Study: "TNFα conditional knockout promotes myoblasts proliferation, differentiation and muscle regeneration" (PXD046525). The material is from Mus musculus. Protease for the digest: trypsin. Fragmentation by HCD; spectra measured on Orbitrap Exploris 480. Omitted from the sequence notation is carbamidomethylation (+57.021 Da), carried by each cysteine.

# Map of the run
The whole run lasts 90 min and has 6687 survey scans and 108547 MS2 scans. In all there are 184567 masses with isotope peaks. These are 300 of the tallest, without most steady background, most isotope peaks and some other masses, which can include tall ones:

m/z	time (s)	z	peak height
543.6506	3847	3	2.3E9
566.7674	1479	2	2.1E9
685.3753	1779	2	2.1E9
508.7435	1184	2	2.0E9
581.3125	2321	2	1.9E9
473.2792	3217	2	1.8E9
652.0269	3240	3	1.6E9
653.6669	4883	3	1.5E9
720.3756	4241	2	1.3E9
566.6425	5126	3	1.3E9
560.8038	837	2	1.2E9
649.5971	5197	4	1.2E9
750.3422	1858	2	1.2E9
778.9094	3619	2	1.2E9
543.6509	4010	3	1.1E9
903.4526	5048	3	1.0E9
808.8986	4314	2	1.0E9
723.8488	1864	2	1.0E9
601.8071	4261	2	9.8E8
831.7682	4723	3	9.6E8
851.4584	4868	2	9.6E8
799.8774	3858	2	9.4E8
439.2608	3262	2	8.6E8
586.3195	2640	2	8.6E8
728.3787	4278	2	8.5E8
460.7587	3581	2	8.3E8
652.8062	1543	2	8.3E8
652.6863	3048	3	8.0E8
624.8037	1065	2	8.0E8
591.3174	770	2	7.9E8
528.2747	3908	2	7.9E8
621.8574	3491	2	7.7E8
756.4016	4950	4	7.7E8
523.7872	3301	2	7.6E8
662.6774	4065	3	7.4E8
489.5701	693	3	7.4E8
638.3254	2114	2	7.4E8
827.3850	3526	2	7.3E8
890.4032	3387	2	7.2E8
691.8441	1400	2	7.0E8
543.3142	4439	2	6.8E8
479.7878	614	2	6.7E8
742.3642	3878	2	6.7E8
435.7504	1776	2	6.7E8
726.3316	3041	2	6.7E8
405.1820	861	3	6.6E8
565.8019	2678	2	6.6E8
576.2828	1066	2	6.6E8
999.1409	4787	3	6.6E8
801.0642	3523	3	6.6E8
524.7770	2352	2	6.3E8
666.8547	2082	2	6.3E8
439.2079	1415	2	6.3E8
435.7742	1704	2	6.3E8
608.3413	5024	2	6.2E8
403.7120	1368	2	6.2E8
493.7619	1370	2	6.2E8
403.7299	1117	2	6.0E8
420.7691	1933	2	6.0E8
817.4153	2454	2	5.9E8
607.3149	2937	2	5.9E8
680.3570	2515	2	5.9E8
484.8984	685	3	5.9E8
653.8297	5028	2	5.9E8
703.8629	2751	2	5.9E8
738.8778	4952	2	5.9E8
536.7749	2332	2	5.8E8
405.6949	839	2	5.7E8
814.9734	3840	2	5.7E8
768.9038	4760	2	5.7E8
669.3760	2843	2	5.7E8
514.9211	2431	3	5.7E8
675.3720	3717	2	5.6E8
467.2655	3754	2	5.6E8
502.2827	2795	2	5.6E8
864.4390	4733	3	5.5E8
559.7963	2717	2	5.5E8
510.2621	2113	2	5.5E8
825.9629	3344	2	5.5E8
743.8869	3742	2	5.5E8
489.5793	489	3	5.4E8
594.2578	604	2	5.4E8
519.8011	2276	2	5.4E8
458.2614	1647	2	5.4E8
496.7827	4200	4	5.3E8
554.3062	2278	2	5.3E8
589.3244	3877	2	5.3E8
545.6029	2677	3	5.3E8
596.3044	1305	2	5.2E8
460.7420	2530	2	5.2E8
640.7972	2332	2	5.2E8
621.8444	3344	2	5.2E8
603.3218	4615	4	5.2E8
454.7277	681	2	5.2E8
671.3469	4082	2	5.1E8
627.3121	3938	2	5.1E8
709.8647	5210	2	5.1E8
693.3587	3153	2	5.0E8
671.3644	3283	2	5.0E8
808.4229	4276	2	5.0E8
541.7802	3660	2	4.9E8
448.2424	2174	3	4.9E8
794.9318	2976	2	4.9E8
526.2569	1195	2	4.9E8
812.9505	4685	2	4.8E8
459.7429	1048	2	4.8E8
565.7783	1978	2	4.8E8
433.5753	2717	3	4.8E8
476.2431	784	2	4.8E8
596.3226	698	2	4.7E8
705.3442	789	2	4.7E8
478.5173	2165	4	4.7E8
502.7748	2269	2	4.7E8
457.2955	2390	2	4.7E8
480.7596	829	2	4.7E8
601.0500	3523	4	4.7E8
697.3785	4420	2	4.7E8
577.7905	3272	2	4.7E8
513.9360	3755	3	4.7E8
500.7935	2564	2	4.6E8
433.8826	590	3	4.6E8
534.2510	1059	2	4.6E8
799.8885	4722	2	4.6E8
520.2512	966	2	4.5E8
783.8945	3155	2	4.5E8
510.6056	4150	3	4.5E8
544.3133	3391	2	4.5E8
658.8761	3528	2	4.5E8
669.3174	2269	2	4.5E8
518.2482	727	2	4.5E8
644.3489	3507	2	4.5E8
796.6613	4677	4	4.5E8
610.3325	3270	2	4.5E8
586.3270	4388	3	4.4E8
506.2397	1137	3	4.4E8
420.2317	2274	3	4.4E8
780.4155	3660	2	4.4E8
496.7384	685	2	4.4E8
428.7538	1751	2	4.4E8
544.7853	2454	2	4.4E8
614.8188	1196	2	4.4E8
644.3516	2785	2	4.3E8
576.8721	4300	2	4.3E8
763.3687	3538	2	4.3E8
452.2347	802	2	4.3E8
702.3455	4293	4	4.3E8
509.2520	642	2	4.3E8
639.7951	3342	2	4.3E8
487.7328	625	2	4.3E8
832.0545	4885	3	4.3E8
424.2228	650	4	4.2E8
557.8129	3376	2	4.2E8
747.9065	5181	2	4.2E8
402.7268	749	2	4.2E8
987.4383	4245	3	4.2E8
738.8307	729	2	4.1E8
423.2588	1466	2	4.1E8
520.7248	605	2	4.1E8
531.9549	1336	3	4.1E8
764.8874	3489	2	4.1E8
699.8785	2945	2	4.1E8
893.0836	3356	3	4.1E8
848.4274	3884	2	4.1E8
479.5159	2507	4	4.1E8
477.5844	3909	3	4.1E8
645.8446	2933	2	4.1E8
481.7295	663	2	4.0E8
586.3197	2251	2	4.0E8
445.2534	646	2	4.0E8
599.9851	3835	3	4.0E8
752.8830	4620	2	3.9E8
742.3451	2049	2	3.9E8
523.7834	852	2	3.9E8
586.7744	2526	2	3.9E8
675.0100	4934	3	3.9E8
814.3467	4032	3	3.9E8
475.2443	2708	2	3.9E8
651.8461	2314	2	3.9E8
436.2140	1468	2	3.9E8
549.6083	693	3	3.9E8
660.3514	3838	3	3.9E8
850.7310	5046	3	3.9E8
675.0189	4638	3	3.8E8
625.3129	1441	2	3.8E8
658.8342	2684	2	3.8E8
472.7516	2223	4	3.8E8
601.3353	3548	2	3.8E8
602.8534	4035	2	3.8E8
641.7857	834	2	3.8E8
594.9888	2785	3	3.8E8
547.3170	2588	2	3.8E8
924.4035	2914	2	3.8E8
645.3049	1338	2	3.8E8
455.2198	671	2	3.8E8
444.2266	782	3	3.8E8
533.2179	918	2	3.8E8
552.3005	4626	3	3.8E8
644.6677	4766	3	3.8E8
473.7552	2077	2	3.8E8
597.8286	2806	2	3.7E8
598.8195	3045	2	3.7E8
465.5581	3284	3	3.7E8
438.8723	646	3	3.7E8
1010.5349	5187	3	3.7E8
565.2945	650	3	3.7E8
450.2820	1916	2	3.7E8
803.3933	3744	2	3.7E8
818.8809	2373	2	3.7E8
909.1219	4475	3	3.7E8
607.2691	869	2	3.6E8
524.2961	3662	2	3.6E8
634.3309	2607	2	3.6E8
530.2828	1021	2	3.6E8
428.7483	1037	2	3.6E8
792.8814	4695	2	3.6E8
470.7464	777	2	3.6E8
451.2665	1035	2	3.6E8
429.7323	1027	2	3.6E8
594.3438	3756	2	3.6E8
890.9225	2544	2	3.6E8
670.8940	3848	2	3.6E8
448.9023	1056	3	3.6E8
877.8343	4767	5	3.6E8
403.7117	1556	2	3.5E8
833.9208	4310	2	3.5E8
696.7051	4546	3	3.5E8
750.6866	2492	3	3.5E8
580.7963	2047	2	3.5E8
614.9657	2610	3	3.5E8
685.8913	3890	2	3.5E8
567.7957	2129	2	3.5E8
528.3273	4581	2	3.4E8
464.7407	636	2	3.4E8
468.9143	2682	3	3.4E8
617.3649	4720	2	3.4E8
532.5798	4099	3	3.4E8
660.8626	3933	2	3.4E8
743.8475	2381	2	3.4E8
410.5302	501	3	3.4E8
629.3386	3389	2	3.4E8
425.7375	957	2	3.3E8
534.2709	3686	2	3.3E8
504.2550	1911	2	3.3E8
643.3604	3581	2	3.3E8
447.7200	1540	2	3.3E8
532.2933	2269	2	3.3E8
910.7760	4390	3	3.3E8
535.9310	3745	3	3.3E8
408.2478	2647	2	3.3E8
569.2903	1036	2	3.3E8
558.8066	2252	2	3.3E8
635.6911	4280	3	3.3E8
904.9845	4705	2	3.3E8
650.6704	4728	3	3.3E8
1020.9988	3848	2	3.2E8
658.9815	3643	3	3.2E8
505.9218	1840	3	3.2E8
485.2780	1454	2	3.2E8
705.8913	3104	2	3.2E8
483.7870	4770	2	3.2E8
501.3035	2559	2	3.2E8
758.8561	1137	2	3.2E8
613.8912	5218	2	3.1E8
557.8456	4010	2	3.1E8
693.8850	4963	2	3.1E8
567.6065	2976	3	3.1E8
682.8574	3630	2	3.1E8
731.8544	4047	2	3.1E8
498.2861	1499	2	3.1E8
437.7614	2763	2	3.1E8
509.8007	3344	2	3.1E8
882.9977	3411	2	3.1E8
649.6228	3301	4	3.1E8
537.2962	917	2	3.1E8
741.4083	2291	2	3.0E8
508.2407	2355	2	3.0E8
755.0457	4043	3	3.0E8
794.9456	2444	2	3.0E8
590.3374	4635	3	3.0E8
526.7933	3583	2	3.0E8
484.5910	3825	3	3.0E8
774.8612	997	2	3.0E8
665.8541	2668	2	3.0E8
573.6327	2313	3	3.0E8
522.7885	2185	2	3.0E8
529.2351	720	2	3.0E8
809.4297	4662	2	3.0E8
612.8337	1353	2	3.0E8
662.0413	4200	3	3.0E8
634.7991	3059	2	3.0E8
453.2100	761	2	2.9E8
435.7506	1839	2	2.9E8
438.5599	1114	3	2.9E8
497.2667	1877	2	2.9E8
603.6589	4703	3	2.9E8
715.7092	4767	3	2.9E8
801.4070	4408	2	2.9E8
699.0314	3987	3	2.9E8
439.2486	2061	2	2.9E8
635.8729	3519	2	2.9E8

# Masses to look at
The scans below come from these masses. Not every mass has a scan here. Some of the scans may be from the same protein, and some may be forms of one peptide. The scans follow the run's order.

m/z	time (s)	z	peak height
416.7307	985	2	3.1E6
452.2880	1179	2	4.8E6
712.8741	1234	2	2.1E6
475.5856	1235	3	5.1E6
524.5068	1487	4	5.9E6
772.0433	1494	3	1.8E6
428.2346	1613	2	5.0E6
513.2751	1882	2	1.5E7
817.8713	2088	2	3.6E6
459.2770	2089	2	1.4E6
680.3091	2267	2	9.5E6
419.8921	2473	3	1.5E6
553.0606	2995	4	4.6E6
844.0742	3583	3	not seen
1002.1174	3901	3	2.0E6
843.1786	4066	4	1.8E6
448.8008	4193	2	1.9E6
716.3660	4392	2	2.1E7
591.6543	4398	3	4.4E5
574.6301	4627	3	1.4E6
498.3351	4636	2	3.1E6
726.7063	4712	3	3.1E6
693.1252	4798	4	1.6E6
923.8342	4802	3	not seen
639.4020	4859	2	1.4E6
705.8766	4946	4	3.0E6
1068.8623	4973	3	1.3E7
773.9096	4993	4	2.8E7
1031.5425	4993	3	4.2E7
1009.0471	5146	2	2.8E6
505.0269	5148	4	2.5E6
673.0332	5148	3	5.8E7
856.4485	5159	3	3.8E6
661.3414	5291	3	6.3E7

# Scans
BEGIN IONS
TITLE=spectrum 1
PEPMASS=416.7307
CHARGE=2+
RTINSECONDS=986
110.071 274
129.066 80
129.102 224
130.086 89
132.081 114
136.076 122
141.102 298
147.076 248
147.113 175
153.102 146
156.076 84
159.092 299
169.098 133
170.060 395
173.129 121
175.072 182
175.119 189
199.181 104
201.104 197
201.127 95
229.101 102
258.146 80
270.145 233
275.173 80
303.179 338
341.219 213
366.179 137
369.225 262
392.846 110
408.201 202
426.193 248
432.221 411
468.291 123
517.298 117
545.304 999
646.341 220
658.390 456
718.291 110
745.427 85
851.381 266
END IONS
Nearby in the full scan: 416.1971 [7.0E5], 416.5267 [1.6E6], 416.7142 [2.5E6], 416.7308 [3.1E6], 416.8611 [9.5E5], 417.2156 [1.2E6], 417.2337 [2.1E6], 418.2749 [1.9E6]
Explained peaks: y1 at 175.119; y2 at 303.179; y3 at 432.221; y4 at 545.304; y5 at 658.390; y6 at 745.427; b2 at 175.072; b3-H2O at 270.145; a2 at 147.076
Proposed peptides:
* SSLLEQR | 70%
* SSILEQR | 30%
Mass alone cannot separate the I and L versions.

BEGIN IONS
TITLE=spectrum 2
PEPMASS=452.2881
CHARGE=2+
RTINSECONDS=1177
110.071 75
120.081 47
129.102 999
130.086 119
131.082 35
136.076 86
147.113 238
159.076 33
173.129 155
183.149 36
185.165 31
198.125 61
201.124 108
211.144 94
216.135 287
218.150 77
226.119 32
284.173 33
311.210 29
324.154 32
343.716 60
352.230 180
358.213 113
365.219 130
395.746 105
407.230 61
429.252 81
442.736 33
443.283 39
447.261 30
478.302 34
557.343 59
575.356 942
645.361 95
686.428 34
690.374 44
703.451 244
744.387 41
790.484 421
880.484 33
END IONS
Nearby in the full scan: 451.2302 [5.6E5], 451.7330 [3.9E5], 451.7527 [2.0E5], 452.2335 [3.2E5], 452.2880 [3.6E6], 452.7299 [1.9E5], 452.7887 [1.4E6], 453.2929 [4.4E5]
Explained peaks: y1 at 147.113; y2 at 218.150; y3 at 365.219; y4 at 478.302; y5 at 575.356; y6 at 703.451; y6²⁺ at 352.230; y7 at 790.484; y7²⁺ at 395.746; b2 at 201.124; b6 at 686.428; b6²⁺ at 343.716; y1-H2O at 129.102; y1-NH3 at 130.086; b3-H2O at 311.210; a2 at 173.129; parent-H2O²⁺ at 443.283; int(PI-CO) at 183.149; int(SK-H2O) at 198.125; int(PI) at 211.144; int(SK) at 216.135; int(PIF) at 358.213; int(PIFA) at 429.252; imm F at 120.081
Proposed peptides:
* LSKPIFAK | 99%

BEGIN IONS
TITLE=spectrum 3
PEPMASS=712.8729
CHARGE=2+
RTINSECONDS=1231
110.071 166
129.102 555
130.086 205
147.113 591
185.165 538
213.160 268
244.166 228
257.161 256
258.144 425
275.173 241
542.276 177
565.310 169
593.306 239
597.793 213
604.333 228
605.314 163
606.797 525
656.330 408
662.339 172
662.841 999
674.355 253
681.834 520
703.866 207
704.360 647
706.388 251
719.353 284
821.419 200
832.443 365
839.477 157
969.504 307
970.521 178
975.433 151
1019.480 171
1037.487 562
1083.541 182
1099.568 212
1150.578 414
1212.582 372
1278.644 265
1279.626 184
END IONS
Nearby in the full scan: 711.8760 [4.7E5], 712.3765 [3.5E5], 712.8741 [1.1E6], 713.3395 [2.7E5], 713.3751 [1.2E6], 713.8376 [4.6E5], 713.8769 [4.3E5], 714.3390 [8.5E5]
Explained peaks: y1 at 147.113; y2 at 275.173; y5 at 604.333; y6 at 719.353; y7 at 832.443; y8 at 969.504; y9 at 1083.541; y9²⁺ at 542.276; y10 at 1212.582; y10²⁺ at 606.797; y11²⁺ at 656.330; b2 at 213.160; b5 at 593.306; b6 at 706.388; b7 at 821.419; b9 at 1037.487; b10 at 1150.578; b11 at 1278.644; y1-H2O at 129.102; y1-NH3 at 130.086; y2-H2O at 257.161; y2-NH3 at 258.144; y10-H2O²⁺ at 597.793; b9-H2O at 1019.480; a2 at 185.165; a5 at 565.310; parent-H2O²⁺ at 703.866; parent-NH3²⁺ at 704.360; imm H at 110.071
Proposed peptides:
* LVENHLDSEIQK | 99%

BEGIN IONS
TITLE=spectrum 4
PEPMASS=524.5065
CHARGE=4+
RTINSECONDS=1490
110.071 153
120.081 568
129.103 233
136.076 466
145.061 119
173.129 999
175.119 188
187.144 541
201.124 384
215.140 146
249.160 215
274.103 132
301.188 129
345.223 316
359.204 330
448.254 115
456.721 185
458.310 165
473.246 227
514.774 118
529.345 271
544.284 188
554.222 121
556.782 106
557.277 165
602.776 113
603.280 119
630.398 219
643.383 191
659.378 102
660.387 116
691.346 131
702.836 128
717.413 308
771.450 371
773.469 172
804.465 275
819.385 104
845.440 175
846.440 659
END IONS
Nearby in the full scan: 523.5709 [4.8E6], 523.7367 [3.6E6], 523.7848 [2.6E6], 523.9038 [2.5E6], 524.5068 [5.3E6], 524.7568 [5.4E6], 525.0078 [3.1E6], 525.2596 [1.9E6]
Explained peaks: y1 at 175.119; y3 at 359.204; y4 at 473.246; y5 at 544.284; y6 at 691.346; b2 at 201.124; b11²⁺ at 556.782; b13²⁺ at 702.836; a2 at 173.129; imm H at 110.071; imm F at 120.081; imm Y at 136.076
Proposed peptides:
* TVPHAHPATAEYEFANPSR | 90%

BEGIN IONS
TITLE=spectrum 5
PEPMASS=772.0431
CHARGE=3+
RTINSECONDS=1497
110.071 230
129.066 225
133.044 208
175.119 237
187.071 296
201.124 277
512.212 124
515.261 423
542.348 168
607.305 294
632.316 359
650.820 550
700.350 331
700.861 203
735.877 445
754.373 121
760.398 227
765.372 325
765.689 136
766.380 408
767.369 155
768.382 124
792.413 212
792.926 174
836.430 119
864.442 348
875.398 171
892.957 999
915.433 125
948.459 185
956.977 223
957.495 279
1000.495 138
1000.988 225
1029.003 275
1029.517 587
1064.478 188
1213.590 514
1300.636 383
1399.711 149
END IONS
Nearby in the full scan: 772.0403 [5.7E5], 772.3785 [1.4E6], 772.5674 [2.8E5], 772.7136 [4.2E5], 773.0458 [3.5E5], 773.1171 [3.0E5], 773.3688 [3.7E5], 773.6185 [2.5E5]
Explained peaks: y1 at 175.119; y5 at 632.316; y6 at 760.398; y9 at 1029.517; y9²⁺ at 515.261; y11 at 1213.590; y11²⁺ at 607.305; y12 at 1300.636; y12²⁺ at 650.820; y13 at 1399.711; y13²⁺ at 700.350; y14²⁺ at 735.877; y15²⁺ at 792.413; y17²⁺ at 864.442; y18²⁺ at 892.957; y19²⁺ at 956.977; y20²⁺ at 1000.495; y21²⁺ at 1029.003; b2 at 129.066; b11 at 915.433; y19-NH3²⁺ at 948.459; b6-H2O at 512.212; parent-NH3³⁺ at 766.380; int(GE) at 187.071; int(SL) at 201.124; y20²⁺ isotope at 1000.988
Proposed peptides:
* AGEGSQGGSLAVSPSPGDKPMTQR | 99%

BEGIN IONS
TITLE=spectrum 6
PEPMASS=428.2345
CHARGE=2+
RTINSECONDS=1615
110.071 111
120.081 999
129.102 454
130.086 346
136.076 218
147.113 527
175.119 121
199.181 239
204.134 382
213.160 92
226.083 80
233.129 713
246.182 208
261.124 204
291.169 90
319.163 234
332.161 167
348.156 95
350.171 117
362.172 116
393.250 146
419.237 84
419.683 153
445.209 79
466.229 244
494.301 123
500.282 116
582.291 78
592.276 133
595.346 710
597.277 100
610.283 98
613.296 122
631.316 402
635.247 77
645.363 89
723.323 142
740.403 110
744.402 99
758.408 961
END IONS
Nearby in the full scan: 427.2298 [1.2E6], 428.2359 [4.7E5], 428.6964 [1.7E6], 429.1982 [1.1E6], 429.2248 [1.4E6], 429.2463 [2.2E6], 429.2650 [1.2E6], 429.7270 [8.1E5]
Explained peaks: y1 at 147.113; y2 at 246.182; y3 at 393.250; y4 at 494.301; y5 at 595.346; y6 at 758.408; b2 at 261.124; b3 at 362.172; b5 at 610.283; y1-H2O at 129.102; y1-NH3 at 130.086; y6-H2O at 740.403; b4-H2O at 445.209; b5-H2O at 592.276; a2 at 233.129; a5 at 582.291; int(TTF-H2O) at 332.161; int(TTF) at 350.171; imm F at 120.081; imm Y at 136.076
Proposed peptides:
* PYTTFVK | 99%

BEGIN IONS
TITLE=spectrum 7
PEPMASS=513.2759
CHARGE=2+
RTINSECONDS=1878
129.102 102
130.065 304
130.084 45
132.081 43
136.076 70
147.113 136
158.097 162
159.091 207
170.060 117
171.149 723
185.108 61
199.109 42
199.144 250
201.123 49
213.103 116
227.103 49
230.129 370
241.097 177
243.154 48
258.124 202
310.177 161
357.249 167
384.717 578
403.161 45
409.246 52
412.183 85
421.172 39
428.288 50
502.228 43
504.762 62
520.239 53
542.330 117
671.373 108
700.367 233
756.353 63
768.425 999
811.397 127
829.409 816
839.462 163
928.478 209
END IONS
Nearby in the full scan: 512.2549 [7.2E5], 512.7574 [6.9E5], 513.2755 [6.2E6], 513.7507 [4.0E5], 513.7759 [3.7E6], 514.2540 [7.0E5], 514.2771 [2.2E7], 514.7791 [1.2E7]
Explained peaks: y1 at 147.113; y3 at 357.249; y4 at 428.288; y5 at 542.330; y6 at 671.373; y7 at 768.425; y7²⁺ at 384.717; y8 at 839.462; b2 at 258.124; y1-H2O at 129.102; y1-NH3 at 130.084; a2 at 230.129; parent-NH3²⁺ at 504.762; int(PE-CO) at 199.109; int(PE) at 227.103; int(APEN) at 412.183; imm W at 159.091
Proposed peptides:
* WAPENAPLK | 99%

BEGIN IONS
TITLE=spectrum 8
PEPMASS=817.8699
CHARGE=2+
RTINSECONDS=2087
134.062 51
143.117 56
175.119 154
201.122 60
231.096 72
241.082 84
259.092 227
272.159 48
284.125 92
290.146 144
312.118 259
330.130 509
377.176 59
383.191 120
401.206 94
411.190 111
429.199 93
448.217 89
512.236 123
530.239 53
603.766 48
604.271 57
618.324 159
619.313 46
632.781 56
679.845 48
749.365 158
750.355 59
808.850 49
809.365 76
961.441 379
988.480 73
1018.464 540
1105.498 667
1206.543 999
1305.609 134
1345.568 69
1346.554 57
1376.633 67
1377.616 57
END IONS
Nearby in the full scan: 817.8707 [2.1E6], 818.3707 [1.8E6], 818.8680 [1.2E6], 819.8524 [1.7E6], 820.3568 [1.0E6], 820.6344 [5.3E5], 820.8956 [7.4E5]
Explained peaks: y1 at 175.119; y2 at 290.146; y3 at 377.176; y4 at 448.217; y6 at 618.324; y7 at 749.365; y9 at 961.441; y10 at 1018.464; y11 at 1105.498; y12 at 1206.543; y13 at 1305.609; y14 at 1376.633; b2 at 259.092; b3 at 330.130; b4 at 429.199; b5 at 530.239; b2-H2O at 241.082; b3-H2O at 312.118; b4-H2O at 411.190; b5-H2O at 512.236; a2 at 231.096; a4 at 401.206; parent-NH3²⁺ at 809.365; int(VT) at 201.122; int(AVT) at 272.159
Proposed peptides:
* EEAVTSGPDMGLASDR | 99%

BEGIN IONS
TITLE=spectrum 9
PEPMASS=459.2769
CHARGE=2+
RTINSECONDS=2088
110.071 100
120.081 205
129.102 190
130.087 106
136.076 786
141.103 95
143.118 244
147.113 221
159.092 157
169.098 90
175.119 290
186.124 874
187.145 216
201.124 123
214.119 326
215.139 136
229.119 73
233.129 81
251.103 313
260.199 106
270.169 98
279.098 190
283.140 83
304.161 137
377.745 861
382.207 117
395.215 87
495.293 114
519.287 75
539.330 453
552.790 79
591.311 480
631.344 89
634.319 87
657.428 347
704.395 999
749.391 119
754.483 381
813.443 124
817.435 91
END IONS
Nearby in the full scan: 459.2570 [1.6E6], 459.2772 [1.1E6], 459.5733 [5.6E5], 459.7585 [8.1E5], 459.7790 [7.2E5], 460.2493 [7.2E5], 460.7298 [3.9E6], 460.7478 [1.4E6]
Explained peaks: y1 at 147.113; y2 at 260.199; y6 at 657.428; y7 at 754.483; y7²⁺ at 377.745; y1-H2O at 129.102; y1-NH3 at 130.087; a2 at 233.129; int(PGQ) at 283.140; int(PGQV) at 382.207; int(PGQVI) at 495.293; imm Y at 136.076
Proposed peptides:
* YPGQVILK | 99%

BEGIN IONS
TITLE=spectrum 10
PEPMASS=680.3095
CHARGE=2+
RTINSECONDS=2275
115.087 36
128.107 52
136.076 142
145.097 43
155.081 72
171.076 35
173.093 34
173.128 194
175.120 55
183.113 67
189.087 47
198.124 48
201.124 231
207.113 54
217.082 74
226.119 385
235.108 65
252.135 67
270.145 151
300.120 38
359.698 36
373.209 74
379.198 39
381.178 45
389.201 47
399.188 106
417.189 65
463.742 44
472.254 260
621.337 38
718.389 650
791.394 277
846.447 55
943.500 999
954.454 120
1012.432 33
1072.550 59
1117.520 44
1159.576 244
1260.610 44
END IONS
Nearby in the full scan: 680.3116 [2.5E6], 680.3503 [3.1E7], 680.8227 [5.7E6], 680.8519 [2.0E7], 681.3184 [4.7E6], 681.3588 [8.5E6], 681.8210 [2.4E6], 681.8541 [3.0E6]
Explained peaks: y3 at 399.188; y8 at 1012.432; b2 at 235.108; y3-H2O at 381.178; a2 at 207.113; imm Y at 136.076
Proposed peptides:
* YALYDATYETK + a sodium ion in place of a proton (+21.982 Da) (site open) | 25%

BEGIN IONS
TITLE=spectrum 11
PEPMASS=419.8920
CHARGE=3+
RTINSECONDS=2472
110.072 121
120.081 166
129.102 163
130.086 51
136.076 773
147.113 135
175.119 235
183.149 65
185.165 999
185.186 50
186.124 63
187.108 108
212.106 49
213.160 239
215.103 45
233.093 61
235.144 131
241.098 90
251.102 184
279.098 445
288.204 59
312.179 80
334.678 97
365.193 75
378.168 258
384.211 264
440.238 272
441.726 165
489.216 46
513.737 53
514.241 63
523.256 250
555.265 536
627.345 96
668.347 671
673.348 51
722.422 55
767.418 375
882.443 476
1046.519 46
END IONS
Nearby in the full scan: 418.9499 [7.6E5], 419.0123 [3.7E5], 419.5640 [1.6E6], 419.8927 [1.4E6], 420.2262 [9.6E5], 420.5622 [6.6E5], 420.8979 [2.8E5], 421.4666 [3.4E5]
Explained peaks: y1 at 175.119; y2 at 312.179; y3 at 440.238; y4 at 555.265; y5 at 668.347; y5²⁺ at 334.678; y6 at 767.418; y6²⁺ at 384.211; y7 at 882.443; y7²⁺ at 441.726; y8²⁺ at 523.256; b2 at 213.160; y3-NH3²⁺ at 212.106; a2 at 185.165; int(DV-CO) at 187.108; int(DV) at 215.103; int(YD-CO) at 251.102; int(YD) at 279.098; int(VYD) at 378.168; imm H at 110.072; imm Y at 136.076
Proposed peptides:
* LVYDVLDQHR | 99%

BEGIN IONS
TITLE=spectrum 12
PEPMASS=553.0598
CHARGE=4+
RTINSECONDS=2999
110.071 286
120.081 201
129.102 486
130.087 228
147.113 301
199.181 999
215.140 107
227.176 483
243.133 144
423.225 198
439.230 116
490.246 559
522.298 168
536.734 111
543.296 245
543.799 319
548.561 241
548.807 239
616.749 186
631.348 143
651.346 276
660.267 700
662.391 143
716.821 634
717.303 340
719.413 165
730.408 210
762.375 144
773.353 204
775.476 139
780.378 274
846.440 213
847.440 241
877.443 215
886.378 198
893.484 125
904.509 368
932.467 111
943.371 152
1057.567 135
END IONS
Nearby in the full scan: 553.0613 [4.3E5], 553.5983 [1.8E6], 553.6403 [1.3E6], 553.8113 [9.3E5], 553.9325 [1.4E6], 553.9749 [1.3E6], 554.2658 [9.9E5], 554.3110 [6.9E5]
Explained peaks: y1 at 147.113; y7 at 847.440; y9 at 1057.567; y16²⁺ at 893.484; y1-H2O at 129.102; y1-NH3 at 130.087; b14-NH3²⁺ at 730.408; parent-H2O⁴⁺ at 548.561; parent-NH3⁴⁺ at 548.807; imm H at 110.071; imm F at 120.081
Proposed peptides:
* HTGKPSGIFVKPINMVNLEK | 60%

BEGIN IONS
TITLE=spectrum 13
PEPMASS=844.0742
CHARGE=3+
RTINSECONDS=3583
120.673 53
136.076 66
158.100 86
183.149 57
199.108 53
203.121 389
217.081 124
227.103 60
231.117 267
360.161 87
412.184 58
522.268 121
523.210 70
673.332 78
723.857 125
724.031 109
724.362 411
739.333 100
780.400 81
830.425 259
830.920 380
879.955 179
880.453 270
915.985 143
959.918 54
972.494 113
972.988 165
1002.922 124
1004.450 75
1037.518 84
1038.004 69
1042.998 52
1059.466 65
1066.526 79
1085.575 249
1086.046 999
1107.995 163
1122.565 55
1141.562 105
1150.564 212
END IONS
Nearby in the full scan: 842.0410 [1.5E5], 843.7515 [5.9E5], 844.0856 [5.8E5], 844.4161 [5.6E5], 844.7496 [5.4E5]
Explained peaks: no assignments
Proposed peptides: no peptide assigned

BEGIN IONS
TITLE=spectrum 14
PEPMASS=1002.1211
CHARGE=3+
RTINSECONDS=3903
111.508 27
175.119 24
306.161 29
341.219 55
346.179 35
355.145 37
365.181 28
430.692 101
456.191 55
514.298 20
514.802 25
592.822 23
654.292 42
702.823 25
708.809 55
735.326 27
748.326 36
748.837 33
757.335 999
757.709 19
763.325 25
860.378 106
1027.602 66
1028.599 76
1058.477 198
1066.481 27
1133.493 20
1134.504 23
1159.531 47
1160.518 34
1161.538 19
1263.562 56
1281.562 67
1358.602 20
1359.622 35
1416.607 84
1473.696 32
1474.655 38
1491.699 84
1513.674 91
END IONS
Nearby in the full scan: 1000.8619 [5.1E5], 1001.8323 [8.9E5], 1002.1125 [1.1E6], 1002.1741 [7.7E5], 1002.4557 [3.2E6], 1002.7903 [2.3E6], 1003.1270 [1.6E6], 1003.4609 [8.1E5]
Explained peaks: y1 at 175.119; y2 at 306.161; y6 at 763.325; y7 at 860.378; y7²⁺ at 430.692; y9 at 1058.477; y10 at 1159.531; y12 at 1416.607; y12²⁺ at 708.809; y13 at 1513.674; y13²⁺ at 757.335; b10 at 1066.481; b12 at 1281.562; b14 at 1491.699; y13-H2O²⁺ at 748.326; b3-H2O at 346.179; b12-H2O at 1263.562; b14-H2O at 1473.696; int(PPC) at 355.145; int(PPCT) at 456.191; int(PPCTPT) at 654.292
Proposed peptides:
* YSLVDQTSGDQSPLPPCTPTPPCAEMR | 90%

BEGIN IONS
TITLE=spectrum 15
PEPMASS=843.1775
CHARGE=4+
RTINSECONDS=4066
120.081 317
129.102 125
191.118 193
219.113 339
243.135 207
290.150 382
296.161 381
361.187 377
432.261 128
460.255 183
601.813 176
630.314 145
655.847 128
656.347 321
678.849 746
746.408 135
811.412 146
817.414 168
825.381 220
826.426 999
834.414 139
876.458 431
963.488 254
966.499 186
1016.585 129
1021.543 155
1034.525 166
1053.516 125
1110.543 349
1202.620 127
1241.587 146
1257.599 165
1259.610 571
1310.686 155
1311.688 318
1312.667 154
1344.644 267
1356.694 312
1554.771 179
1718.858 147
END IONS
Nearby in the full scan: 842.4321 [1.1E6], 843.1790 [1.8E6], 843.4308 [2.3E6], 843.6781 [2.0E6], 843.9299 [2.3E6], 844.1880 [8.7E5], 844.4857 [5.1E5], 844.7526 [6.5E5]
Explained peaks: y7 at 876.458; y8 at 963.488; y9 at 1034.525; y11 at 1202.620; y11²⁺ at 601.813; y13 at 1356.694; y13²⁺ at 678.849; y16²⁺ at 826.426; b2 at 219.113; b3 at 290.150; b4 at 361.187; b5 at 460.255; b17 at 1718.858; y16-H2O²⁺ at 817.414; a2 at 191.118; a5 at 432.261; int(PPT) at 296.161; imm F at 120.081
Proposed peptides:
* AFAAVPTVHPPENSATQPPTPGPAASPEQLSFR | 90%

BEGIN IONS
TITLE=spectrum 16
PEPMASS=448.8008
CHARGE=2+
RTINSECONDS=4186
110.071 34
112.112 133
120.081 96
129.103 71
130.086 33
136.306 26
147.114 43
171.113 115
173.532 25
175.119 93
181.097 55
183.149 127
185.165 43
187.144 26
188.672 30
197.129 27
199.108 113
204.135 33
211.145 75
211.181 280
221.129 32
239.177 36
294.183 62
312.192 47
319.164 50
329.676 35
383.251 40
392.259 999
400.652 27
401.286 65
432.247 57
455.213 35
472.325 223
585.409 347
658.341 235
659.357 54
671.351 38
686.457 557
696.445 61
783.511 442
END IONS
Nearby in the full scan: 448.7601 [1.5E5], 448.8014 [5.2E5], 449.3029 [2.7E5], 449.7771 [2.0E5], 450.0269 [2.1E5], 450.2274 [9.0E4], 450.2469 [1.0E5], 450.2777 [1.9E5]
Explained peaks: y1 at 175.119; y3 at 401.286; y4 at 472.325; y5 at 585.409; y6 at 686.457; y7 at 783.511; y7²⁺ at 392.259; b2 at 211.145; b3 at 312.192; y7-H2O²⁺ at 383.251; b3-H2O at 294.183; a2 at 183.149; int(PT-CO) at 171.113; int(PT-H2O) at 181.097; int(PT) at 199.108
Proposed peptides:
* IPTLALLR | 99%

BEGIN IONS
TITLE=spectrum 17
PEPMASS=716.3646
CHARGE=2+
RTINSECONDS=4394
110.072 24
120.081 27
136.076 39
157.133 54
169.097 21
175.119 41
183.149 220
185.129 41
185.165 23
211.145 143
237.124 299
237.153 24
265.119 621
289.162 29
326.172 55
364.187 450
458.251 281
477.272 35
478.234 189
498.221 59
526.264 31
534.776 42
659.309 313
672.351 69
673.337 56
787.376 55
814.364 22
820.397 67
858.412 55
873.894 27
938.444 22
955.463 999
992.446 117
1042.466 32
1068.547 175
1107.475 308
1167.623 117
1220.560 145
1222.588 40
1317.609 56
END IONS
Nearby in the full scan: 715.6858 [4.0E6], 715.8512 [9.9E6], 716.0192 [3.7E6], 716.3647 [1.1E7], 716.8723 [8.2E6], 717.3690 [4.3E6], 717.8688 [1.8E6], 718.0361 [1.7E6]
Explained peaks: y1 at 175.119; y3 at 458.251; y5 at 672.351; y6 at 787.376; y7 at 858.412; y8 at 955.463; y8²⁺ at 478.234; y9 at 1068.547; y9²⁺ at 534.776; y10 at 1167.623; b2 at 265.119; b3 at 364.187; b4 at 477.272; y8-NH3 at 938.444; y9-NH3²⁺ at 526.264; a2 at 237.124; int(PA) at 169.097; int(LP-CO) at 183.149; int(LP) at 211.145; int(PADVD) at 498.221; imm Y at 136.076
Proposed peptides:
* TYVLPADVDPWR | 90%

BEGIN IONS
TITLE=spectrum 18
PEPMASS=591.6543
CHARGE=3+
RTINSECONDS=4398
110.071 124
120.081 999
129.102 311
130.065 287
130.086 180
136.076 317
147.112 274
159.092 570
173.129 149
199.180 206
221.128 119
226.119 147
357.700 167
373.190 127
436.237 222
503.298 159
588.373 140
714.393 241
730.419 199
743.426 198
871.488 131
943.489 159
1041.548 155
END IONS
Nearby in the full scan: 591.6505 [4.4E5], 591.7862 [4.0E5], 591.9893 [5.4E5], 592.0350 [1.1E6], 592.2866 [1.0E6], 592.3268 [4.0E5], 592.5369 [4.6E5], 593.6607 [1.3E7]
Explained peaks: no assignments
Proposed peptides: unassigned

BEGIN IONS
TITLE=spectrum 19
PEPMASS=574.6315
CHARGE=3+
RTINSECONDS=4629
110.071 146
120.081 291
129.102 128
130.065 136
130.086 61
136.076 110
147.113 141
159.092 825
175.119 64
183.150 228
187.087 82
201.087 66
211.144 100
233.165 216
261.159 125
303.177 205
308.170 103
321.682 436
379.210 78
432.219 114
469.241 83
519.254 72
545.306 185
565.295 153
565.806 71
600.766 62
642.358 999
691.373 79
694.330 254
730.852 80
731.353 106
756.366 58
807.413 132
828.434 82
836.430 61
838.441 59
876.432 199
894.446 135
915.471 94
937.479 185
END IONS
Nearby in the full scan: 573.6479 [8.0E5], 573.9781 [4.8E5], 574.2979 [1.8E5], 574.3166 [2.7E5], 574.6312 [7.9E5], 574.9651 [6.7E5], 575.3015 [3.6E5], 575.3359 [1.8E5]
Explained peaks: y1 at 175.119; y2 at 303.177; y3 at 432.219; y4 at 545.306; y5 at 642.358; y5²⁺ at 321.682; y6 at 828.434; y7 at 915.471; b3 at 308.170; b4 at 379.210; b5 at 565.295; b6 at 694.330; b7 at 807.413; b8 at 894.446; b8-H2O at 876.432; int(PL-CO) at 183.150; int(PL) at 211.144; imm H at 110.071; imm W at 159.092
Proposed peptides:
* GLHAWEISWPLEQR | 99%

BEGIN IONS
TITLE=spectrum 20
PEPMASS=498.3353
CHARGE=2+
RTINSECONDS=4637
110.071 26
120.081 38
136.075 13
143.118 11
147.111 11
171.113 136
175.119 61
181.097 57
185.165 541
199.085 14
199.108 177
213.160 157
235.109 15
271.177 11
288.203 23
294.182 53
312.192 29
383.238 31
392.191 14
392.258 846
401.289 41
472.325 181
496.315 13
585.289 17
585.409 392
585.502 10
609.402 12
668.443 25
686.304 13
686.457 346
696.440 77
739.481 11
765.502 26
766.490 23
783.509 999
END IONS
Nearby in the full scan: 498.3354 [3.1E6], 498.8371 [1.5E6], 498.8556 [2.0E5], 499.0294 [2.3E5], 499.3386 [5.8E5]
Compared with scan 16, this peptide measures about 99.07 Da heavier. Shared peaks include that scan's y1, y3, y4, y5, y6, y7 and y7²⁺.
Explained peaks: y1 at 175.119; y2 at 288.203; y3 at 401.289; y4 at 472.325; y5 at 585.409; y6 at 686.457; y7 at 783.509; y7²⁺ at 392.258; b2 at 213.160; y2-NH3 at 271.177; y6-H2O at 668.443; y7-H2O at 765.502; y7-NH3 at 766.490; a2 at 185.165; int(PT-CO) at 171.113; int(PT-H2O) at 181.097; int(PT) at 199.108; int(IPT-H2O) at 294.182; int(IPT) at 312.192; int(PTLAL) at 496.315; int(PTLALL) at 609.402
Proposed peptides:
* VIPTLALLR | 99%

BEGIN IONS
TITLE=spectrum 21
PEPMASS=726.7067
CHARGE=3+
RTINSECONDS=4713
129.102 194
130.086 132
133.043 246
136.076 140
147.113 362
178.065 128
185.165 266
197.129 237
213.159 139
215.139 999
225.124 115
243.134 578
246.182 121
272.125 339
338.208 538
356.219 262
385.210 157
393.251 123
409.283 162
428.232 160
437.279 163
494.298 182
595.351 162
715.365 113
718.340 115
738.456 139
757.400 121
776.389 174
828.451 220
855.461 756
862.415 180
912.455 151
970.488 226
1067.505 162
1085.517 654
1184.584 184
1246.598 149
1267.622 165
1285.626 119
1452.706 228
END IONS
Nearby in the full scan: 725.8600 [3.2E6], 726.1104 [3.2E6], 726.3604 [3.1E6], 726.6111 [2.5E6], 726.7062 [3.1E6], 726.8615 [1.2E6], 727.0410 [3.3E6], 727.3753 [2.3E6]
Compared with scan 6, the neutral mass is about 1322.64 Da heavier. Shared peaks include that scan's y1, y2, y3, y4 and y5.
Explained peaks: y1 at 147.113; y2 at 246.182; y3 at 393.251; y3²⁺ at 197.129; y4 at 494.298; y5 at 595.351; y7 at 855.461; y7²⁺ at 428.232; y8 at 970.488; y9 at 1085.517; y10 at 1184.584; y11 at 1267.622; y13 at 1452.706; y14²⁺ at 776.389; y16²⁺ at 862.415; b2 at 243.134; b3 at 356.219; y1-H2O at 129.102; y1-NH3 at 130.086; y9-H2O at 1067.505; y13-NH3²⁺ at 718.340; b2-H2O at 225.124; b3-H2O at 338.208; b4-H2O at 437.279; a2 at 215.139; int(LV-CO) at 185.165; int(LV) at 213.159; int(VGD) at 272.125; int(LVGD) at 385.210; imm Y at 136.076
Proposed peptides:
* EILVGDVGQT(-18.01)VDDPYTTFVK | 80%
* EILVGD(-18.01)VGQTVDDPYTTFVK | 5%
Too few site-determining ions to place the modification firmly.

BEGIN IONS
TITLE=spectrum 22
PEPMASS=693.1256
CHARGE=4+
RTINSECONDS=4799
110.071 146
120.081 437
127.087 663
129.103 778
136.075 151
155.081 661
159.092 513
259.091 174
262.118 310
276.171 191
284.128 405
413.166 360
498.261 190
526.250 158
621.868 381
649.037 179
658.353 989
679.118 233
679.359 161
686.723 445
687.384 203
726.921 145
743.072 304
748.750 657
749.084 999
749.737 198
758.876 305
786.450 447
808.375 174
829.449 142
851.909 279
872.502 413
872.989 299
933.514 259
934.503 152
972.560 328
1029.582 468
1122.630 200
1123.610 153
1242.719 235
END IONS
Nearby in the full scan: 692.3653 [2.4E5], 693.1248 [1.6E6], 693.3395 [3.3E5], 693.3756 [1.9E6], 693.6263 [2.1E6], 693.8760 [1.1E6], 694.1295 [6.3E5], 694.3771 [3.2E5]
Explained peaks: y6 at 658.353; y7 at 786.450; y8 at 933.514; y11 at 1242.719; y11²⁺ at 621.868; y13²⁺ at 726.921; y16²⁺ at 872.502; y18²⁺ at 972.560; y19²⁺ at 1029.582; y19³⁺ at 686.723; y20²⁺ at 1122.630; y20³⁺ at 748.750; y22³⁺ at 829.449; b2 at 155.081; b3 at 284.128; b4 at 413.166; b5 at 526.250; y1-H2O at 129.103; b7-H2O at 808.375; a2 at 127.087; int(EE) at 259.091; int(FK) at 276.171; imm H at 110.071; imm F at 120.081; imm W at 159.092; y20³⁺ isotope at 749.084
Proposed peptides:
* GPEELWNSLGPHPIPVIFKPQTANK | 99%

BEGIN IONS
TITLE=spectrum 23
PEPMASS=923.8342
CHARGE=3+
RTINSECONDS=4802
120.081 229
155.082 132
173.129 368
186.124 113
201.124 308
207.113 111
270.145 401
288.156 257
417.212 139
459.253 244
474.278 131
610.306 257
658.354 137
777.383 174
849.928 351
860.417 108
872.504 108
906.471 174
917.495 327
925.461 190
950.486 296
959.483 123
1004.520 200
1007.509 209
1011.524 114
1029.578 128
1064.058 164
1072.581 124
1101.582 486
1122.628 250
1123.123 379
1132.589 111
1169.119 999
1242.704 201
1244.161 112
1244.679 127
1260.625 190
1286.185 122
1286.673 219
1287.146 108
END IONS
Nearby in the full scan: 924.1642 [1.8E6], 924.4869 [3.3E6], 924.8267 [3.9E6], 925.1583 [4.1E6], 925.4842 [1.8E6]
Same neutral mass as scan 22, at another charge and at about the same time. The peaks in common include that scan's b2, y6, y11, y16²⁺, y19²⁺ and y20²⁺.
Explained peaks: y6 at 658.354; y11 at 1242.704; y16²⁺ at 872.504; y19²⁺ at 1029.578; y20²⁺ at 1122.628; b2 at 155.082; b21²⁺ at 1169.119; imm F at 120.081; y20²⁺ isotope at 1123.123
Proposed peptides:
* GPEELWNSLGPHPIPVIFKPQTANK | 90%

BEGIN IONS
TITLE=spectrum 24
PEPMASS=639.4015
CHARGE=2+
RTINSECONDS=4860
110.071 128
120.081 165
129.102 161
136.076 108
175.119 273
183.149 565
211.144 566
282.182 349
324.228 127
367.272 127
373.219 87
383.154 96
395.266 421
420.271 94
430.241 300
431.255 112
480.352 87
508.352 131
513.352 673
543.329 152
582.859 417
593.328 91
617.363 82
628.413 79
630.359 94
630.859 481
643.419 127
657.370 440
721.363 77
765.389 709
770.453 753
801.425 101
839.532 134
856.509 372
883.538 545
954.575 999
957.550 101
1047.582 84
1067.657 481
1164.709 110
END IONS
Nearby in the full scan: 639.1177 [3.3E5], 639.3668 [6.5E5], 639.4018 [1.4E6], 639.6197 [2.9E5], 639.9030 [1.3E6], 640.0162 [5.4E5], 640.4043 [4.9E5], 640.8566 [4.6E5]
Explained peaks: y1 at 175.119; y3 at 373.219; y4 at 430.241; y5 at 543.329; y6 at 657.370; y7 at 770.453; y8 at 883.538; y9 at 954.575; y10 at 1067.657; y11 at 1164.709; y11²⁺ at 582.859; b2 at 211.144; b3 at 324.228; b4 at 395.266; b5 at 508.352; a2 at 183.149; a4 at 367.272; a5 at 480.352; int(PIA) at 282.182
Proposed peptides:
* LPIAILNIGPTR | 99%

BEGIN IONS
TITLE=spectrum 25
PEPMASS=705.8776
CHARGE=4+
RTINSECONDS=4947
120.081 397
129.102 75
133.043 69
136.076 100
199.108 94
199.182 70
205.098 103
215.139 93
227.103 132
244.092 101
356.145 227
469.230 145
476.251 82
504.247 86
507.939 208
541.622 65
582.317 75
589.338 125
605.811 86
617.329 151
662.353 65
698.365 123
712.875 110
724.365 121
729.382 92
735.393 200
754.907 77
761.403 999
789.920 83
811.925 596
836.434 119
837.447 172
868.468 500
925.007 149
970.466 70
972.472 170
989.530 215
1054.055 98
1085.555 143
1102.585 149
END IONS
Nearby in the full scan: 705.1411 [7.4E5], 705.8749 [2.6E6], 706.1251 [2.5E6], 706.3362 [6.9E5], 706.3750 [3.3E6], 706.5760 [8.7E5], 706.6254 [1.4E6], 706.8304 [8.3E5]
Explained peaks: y9²⁺ at 605.811; y10²⁺ at 662.353; y11²⁺ at 712.875; y12²⁺ at 761.403; y12³⁺ at 507.939; y13²⁺ at 811.925; y13³⁺ at 541.622; y14²⁺ at 868.468; y15²⁺ at 925.007; y16²⁺ at 989.530; y17²⁺ at 1054.055; y18²⁺ at 1102.585; y18³⁺ at 735.393; b2 at 205.098; b5 at 504.247; b6 at 617.329; b9 at 972.472; b10 at 1085.555; y6-NH3 at 836.434; a5 at 476.251; a6 at 589.338; int(TP) at 199.108; int(LT) at 215.139; int(PE) at 227.103; int(GEG) at 244.092; int(PEE) at 356.145; int(LPEE) at 469.230; int(PEEIL) at 582.317; imm F at 120.081; imm Y at 136.076
Proposed peptides:
* FGEGLLPEEILTPTLYHGYYVRPR | 99%

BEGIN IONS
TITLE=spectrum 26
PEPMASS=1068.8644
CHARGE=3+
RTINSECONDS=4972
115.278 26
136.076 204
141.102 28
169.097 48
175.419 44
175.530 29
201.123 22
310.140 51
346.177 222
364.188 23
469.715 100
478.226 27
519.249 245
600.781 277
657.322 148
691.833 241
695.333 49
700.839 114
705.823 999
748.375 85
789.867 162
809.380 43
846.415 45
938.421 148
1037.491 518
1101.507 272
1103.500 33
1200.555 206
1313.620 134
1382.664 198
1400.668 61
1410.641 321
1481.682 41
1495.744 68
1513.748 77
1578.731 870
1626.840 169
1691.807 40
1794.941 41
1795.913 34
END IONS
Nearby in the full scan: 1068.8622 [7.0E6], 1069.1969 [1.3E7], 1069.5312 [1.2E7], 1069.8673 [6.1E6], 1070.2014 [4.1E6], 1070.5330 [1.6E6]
Explained peaks: y9 at 1101.507; y12 at 1410.641; y12²⁺ at 705.823; y13 at 1481.682; y14 at 1578.731; y14²⁺ at 789.867; y15 at 1691.807; y15²⁺ at 846.415; b6 at 695.333; b7 at 809.380; b8 at 938.421; b8²⁺ at 469.715; b9 at 1037.491; b9²⁺ at 519.249; b10 at 1200.555; b10²⁺ at 600.781; b11²⁺ at 657.322; b12 at 1400.668; b12²⁺ at 700.839; b13 at 1513.748; b14 at 1626.840; b16 at 1794.941; b12-H2O at 1382.664; b12-H2O²⁺ at 691.833; b13-H2O at 1495.744; b13-H2O²⁺ at 748.375; int(PA-CO) at 141.102; int(PA) at 169.097; int(IS) at 201.123; int(PPD) at 310.140; int(YIS-H2O) at 346.177; int(YIS) at 364.188; imm Y at 136.076
Proposed peptides:
* HLDTEVNEVYISLLPAPPDPEEEEEIAR | 90%

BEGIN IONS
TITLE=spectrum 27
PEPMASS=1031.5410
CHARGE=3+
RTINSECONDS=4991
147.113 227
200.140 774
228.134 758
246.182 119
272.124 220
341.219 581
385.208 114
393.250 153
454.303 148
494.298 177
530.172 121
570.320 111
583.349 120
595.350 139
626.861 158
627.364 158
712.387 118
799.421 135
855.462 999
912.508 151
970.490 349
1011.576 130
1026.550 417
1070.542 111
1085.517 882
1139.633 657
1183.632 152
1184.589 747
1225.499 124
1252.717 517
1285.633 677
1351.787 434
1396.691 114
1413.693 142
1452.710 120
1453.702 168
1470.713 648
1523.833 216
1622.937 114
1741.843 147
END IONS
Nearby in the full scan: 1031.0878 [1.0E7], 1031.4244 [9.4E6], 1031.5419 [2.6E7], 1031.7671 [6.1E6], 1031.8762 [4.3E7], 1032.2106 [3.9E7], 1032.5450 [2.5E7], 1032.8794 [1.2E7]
Relative to scan 6, the neutral mass is about 2237.15 Da heavier. Recurring here: scan 6's y1, y2, y3, y4 and y5.
Explained peaks: y1 at 147.113; y2 at 246.182; y3 at 393.250; y4 at 494.298; y5 at 595.350; y7 at 855.462; y8 at 970.490; y9 at 1085.517; y10 at 1184.589; y11 at 1285.633; y12 at 1413.693; y13 at 1470.713; y16 at 1741.843; b2 at 228.134; b3 at 341.219; b4 at 454.303; b5 at 583.349; b6 at 712.387; b9 at 1026.550; b10 at 1139.633; b10²⁺ at 570.320; b11 at 1252.717; b11²⁺ at 626.861; b12 at 1351.787; b14 at 1523.833; y13-H2O at 1452.710; a2 at 200.140; int(VGD) at 272.124; int(LVGD) at 385.208; b11²⁺ isotope at 627.364; y13-H2O isotope at 1453.702
Proposed peptides:
* NIILEEGKEILVGDVGQTVDDPYTTFVK | 99%

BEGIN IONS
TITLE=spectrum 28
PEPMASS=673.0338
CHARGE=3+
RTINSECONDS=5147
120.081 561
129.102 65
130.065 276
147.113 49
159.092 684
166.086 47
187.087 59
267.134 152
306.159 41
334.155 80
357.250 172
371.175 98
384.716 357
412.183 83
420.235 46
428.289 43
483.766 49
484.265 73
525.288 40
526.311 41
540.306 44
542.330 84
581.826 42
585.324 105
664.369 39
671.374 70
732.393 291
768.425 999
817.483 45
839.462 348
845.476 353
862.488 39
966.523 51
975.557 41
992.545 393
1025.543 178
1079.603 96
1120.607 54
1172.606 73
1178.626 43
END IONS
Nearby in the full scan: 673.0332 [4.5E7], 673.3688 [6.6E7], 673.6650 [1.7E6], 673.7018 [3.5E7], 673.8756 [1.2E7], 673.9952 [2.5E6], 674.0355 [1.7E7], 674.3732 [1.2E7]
Against scan 7, the neutral mass is about 991.54 Da heavier. Shared peaks include scan 7's y1, y3, y4, y5, y6, y7, y7²⁺ and y8.
Explained peaks: y1 at 147.113; y3 at 357.250; y4 at 428.289; y5 at 542.330; y6 at 671.374; y7 at 768.425; y7²⁺ at 384.716; y8 at 839.462; y8²⁺ at 420.235; y9 at 1025.543; y10 at 1172.606; b3²⁺ at 187.087; b5 at 585.324; b6 at 732.393; b7 at 845.476; b8 at 992.545; b9 at 1178.626; y1-H2O at 129.102; a7 at 817.483; int(FW-CO) at 306.159; int(FW) at 334.155; int(APEN) at 412.183; imm F at 120.081; imm W at 159.092
Proposed peptides:
* KEDLVFIFWAPENAPLK | 99%

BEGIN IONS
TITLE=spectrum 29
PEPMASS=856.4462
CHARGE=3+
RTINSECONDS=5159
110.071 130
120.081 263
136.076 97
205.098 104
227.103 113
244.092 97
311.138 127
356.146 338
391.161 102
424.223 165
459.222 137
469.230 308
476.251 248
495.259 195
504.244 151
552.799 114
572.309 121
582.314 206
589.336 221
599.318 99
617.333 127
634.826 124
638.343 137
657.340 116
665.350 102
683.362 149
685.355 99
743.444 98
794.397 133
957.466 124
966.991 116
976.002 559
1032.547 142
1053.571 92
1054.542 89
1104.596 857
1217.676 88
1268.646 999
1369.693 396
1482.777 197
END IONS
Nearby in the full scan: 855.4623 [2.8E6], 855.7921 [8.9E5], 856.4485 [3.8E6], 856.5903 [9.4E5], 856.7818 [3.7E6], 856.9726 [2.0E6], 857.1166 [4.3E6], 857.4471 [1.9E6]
Against scan 25, the neutral mass is about 253.16 Da lighter. The peaks in common include that scan's b2, b5 and b6. Moved by the same mass, divided by the ion's charge: that scan's y12²⁺ to 634.826 (y10²⁺ here), y13²⁺ to 685.355 (y11²⁺ here), y18²⁺ to 976.002 (y16²⁺ here).
Explained peaks: y5 at 657.340; y6 at 794.397; y7 at 957.466; y10 at 1268.646; y10²⁺ at 634.826; y11 at 1369.693; y11²⁺ at 685.355; y12 at 1482.777; y16²⁺ at 976.002; y17²⁺ at 1032.547; b2 at 205.098; b4 at 391.161; b5 at 504.244; b6 at 617.333; y16-H2O²⁺ at 966.991; b6-H2O at 599.318; a5 at 476.251; a6 at 589.336; int(PE) at 227.103; int(GEG) at 244.092; int(PEE) at 356.146; int(LPEE) at 469.230; int(PEEIL) at 582.314; int(PEEILT) at 683.362; imm H at 110.071; imm F at 120.081; imm Y at 136.076
Proposed peptides:
* FGEGLLPEEILTPTLYHGYYVR | 90%

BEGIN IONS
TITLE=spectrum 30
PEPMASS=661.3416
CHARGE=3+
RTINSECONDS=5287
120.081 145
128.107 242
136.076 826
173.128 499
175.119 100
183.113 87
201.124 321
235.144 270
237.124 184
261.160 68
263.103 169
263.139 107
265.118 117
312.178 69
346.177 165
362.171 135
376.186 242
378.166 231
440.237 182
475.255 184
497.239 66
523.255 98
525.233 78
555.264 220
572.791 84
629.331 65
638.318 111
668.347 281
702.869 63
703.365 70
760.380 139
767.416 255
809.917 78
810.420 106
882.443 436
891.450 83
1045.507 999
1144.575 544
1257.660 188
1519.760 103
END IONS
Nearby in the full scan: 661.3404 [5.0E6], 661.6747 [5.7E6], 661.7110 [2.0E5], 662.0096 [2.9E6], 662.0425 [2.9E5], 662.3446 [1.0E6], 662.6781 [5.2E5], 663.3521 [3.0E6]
Compared with scan 11, the neutral mass is about 724.35 Da heavier. Recurring here: that scan's y1, y2, y3, y4, y5, y6, y7 and y8²⁺.
Explained peaks: y1 at 175.119; y2 at 312.178; y3 at 440.237; y4 at 555.264; y5 at 668.347; y6 at 767.416; y7 at 882.443; y8 at 1045.507; y8²⁺ at 523.255; y9 at 1144.575; y9²⁺ at 572.791; y10 at 1257.660; y10²⁺ at 629.331; y11²⁺ at 702.869; y12 at 1519.760; y12²⁺ at 760.380; y13²⁺ at 809.917; y14²⁺ at 891.450; b2 at 201.124; b2-H2O at 183.113; b3-H2O at 346.177; a2 at 173.128; int(YV-CO) at 235.144; int(TY-CO) at 237.124; int(FL) at 261.160; int(DF) at 263.103; int(YV) at 263.139; int(TY) at 265.118; int(VDF) at 362.171; int(DFL) at 376.186; int(YVD) at 378.166; int(VDFL) at 475.255; int(YVDF) at 525.233; imm F at 120.081; imm Y at 136.076; y11²⁺ isotope at 703.365; y13²⁺ isotope at 810.420
Proposed peptides:
* VTYVDFLVYDVLDQHR | 99%

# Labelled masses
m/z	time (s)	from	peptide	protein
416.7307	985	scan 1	SSLLEQR (I or L uncertain)	Ythdf2 (or a close relative)
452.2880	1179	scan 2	LSKPIFAK	Gstm2
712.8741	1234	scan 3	LVENHLDSEIQK	Txndc9
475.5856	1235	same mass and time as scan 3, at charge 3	LVENHLDSEIQK	Txndc9
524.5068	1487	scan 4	TVPHAHPATAEYEFANPSR	Hspb2
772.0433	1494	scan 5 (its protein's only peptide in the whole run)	AGEGSQGGSLAVSPSPGDKPMTQR	Fam174a (rests on one peptide)
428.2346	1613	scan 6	PYTTFVK	Cfl1
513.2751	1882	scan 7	WAPENAPLK	Cfl1
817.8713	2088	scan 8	EEAVTSGPDMGLASDR	Scrib
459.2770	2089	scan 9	YPGQVILK	Jmy
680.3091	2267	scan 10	YALYDATYETK with a sodium ion in place of a proton (+21.982 Da); the site is not settled (only a guess)	Cfl1 (or a close relative), if the peptide is right
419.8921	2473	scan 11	LVYDVLDQHR	Gstm2 (or a close relative)
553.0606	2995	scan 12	HTGKPSGIFVKPINMVNLEK (uncertain)	Extl2, if the peptide is right
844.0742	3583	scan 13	not assigned	-
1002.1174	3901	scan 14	YSLVDQTSGDQSPLPPCTPTPPCAEMR	Ptpn11
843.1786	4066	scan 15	AFAAVPTVHPPENSATQPPTPGPAASPEQLSFR	Scrib
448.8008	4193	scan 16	IPTLALLR	Txndc9
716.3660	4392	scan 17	TYVLPADVDPWR	Hspb2
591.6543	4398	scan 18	not assigned	-
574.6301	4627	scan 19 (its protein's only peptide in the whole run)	GLHAWEISWPLEQR	Spsb2 (rests on one peptide)
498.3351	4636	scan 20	VIPTLALLR	Txndc9
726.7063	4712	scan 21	EILVGDVGQT(-18.01)VDDPYTTFVK (site uncertain)	Cfl1
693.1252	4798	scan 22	GPEELWNSLGPHPIPVIFKPQTANK	Extl2
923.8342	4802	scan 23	GPEELWNSLGPHPIPVIFKPQTANK	Extl2
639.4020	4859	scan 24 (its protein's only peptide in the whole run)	LPIAILNIGPTR	Sirt4 (rests on one peptide)
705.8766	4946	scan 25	FGEGLLPEEILTPTLYHGYYVRPR	Hspb2
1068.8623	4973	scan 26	HLDTEVNEVYISLLPAPPDPEEEEEIAR	Hspb2
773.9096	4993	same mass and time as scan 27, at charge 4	NIILEEGKEILVGDVGQTVDDPYTTFVK	Cfl1
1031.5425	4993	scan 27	NIILEEGKEILVGDVGQTVDDPYTTFVK	Cfl1
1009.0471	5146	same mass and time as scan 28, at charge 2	KEDLVFIFWAPENAPLK	Cfl1
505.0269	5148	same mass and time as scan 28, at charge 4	KEDLVFIFWAPENAPLK	Cfl1
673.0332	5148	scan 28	KEDLVFIFWAPENAPLK	Cfl1
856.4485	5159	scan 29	FGEGLLPEEILTPTLYHGYYVR	Hspb2
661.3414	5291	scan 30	VTYVDFLVYDVLDQHR	Gstm2

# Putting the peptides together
- Scans 2, 11 and 30: 3 peptides of Glutathione S-transferase Mu 2 (Gstm2, P15626). These scans cover residues 153-168 and 204-211 of its 218 residues. 1 of the peptides could also come from a close relative.
- Scans 3, 16 and 20: 3 peptides of Thioredoxin domain-containing protein 9 (Txndc9, Q9CQ79). These scans cover residues 24-35 and 142-150 of its 226 residues.
- Scans 4, 17, 25, 26 and 29: 5 peptides of Heat shock protein beta-2 (Hspb2, Q99PR8). These scans cover residues 5-23, 29-52, 120-131 and 152-179 of its 182 residues.
- Scans 6, 7, 21, 27 and 28: 5 peptides of Cofilin-1 (Cfl1, P18760). These scans cover residues 46-73 and 96-112 of its 166 residues. Scan 10 may belong here too.
- Scans 8 and 15: 2 peptides of Protein scribble homolog (Scrib, Q80U72). These scans cover residues 1334-1366 and 1417-1432 of its 1665 residues.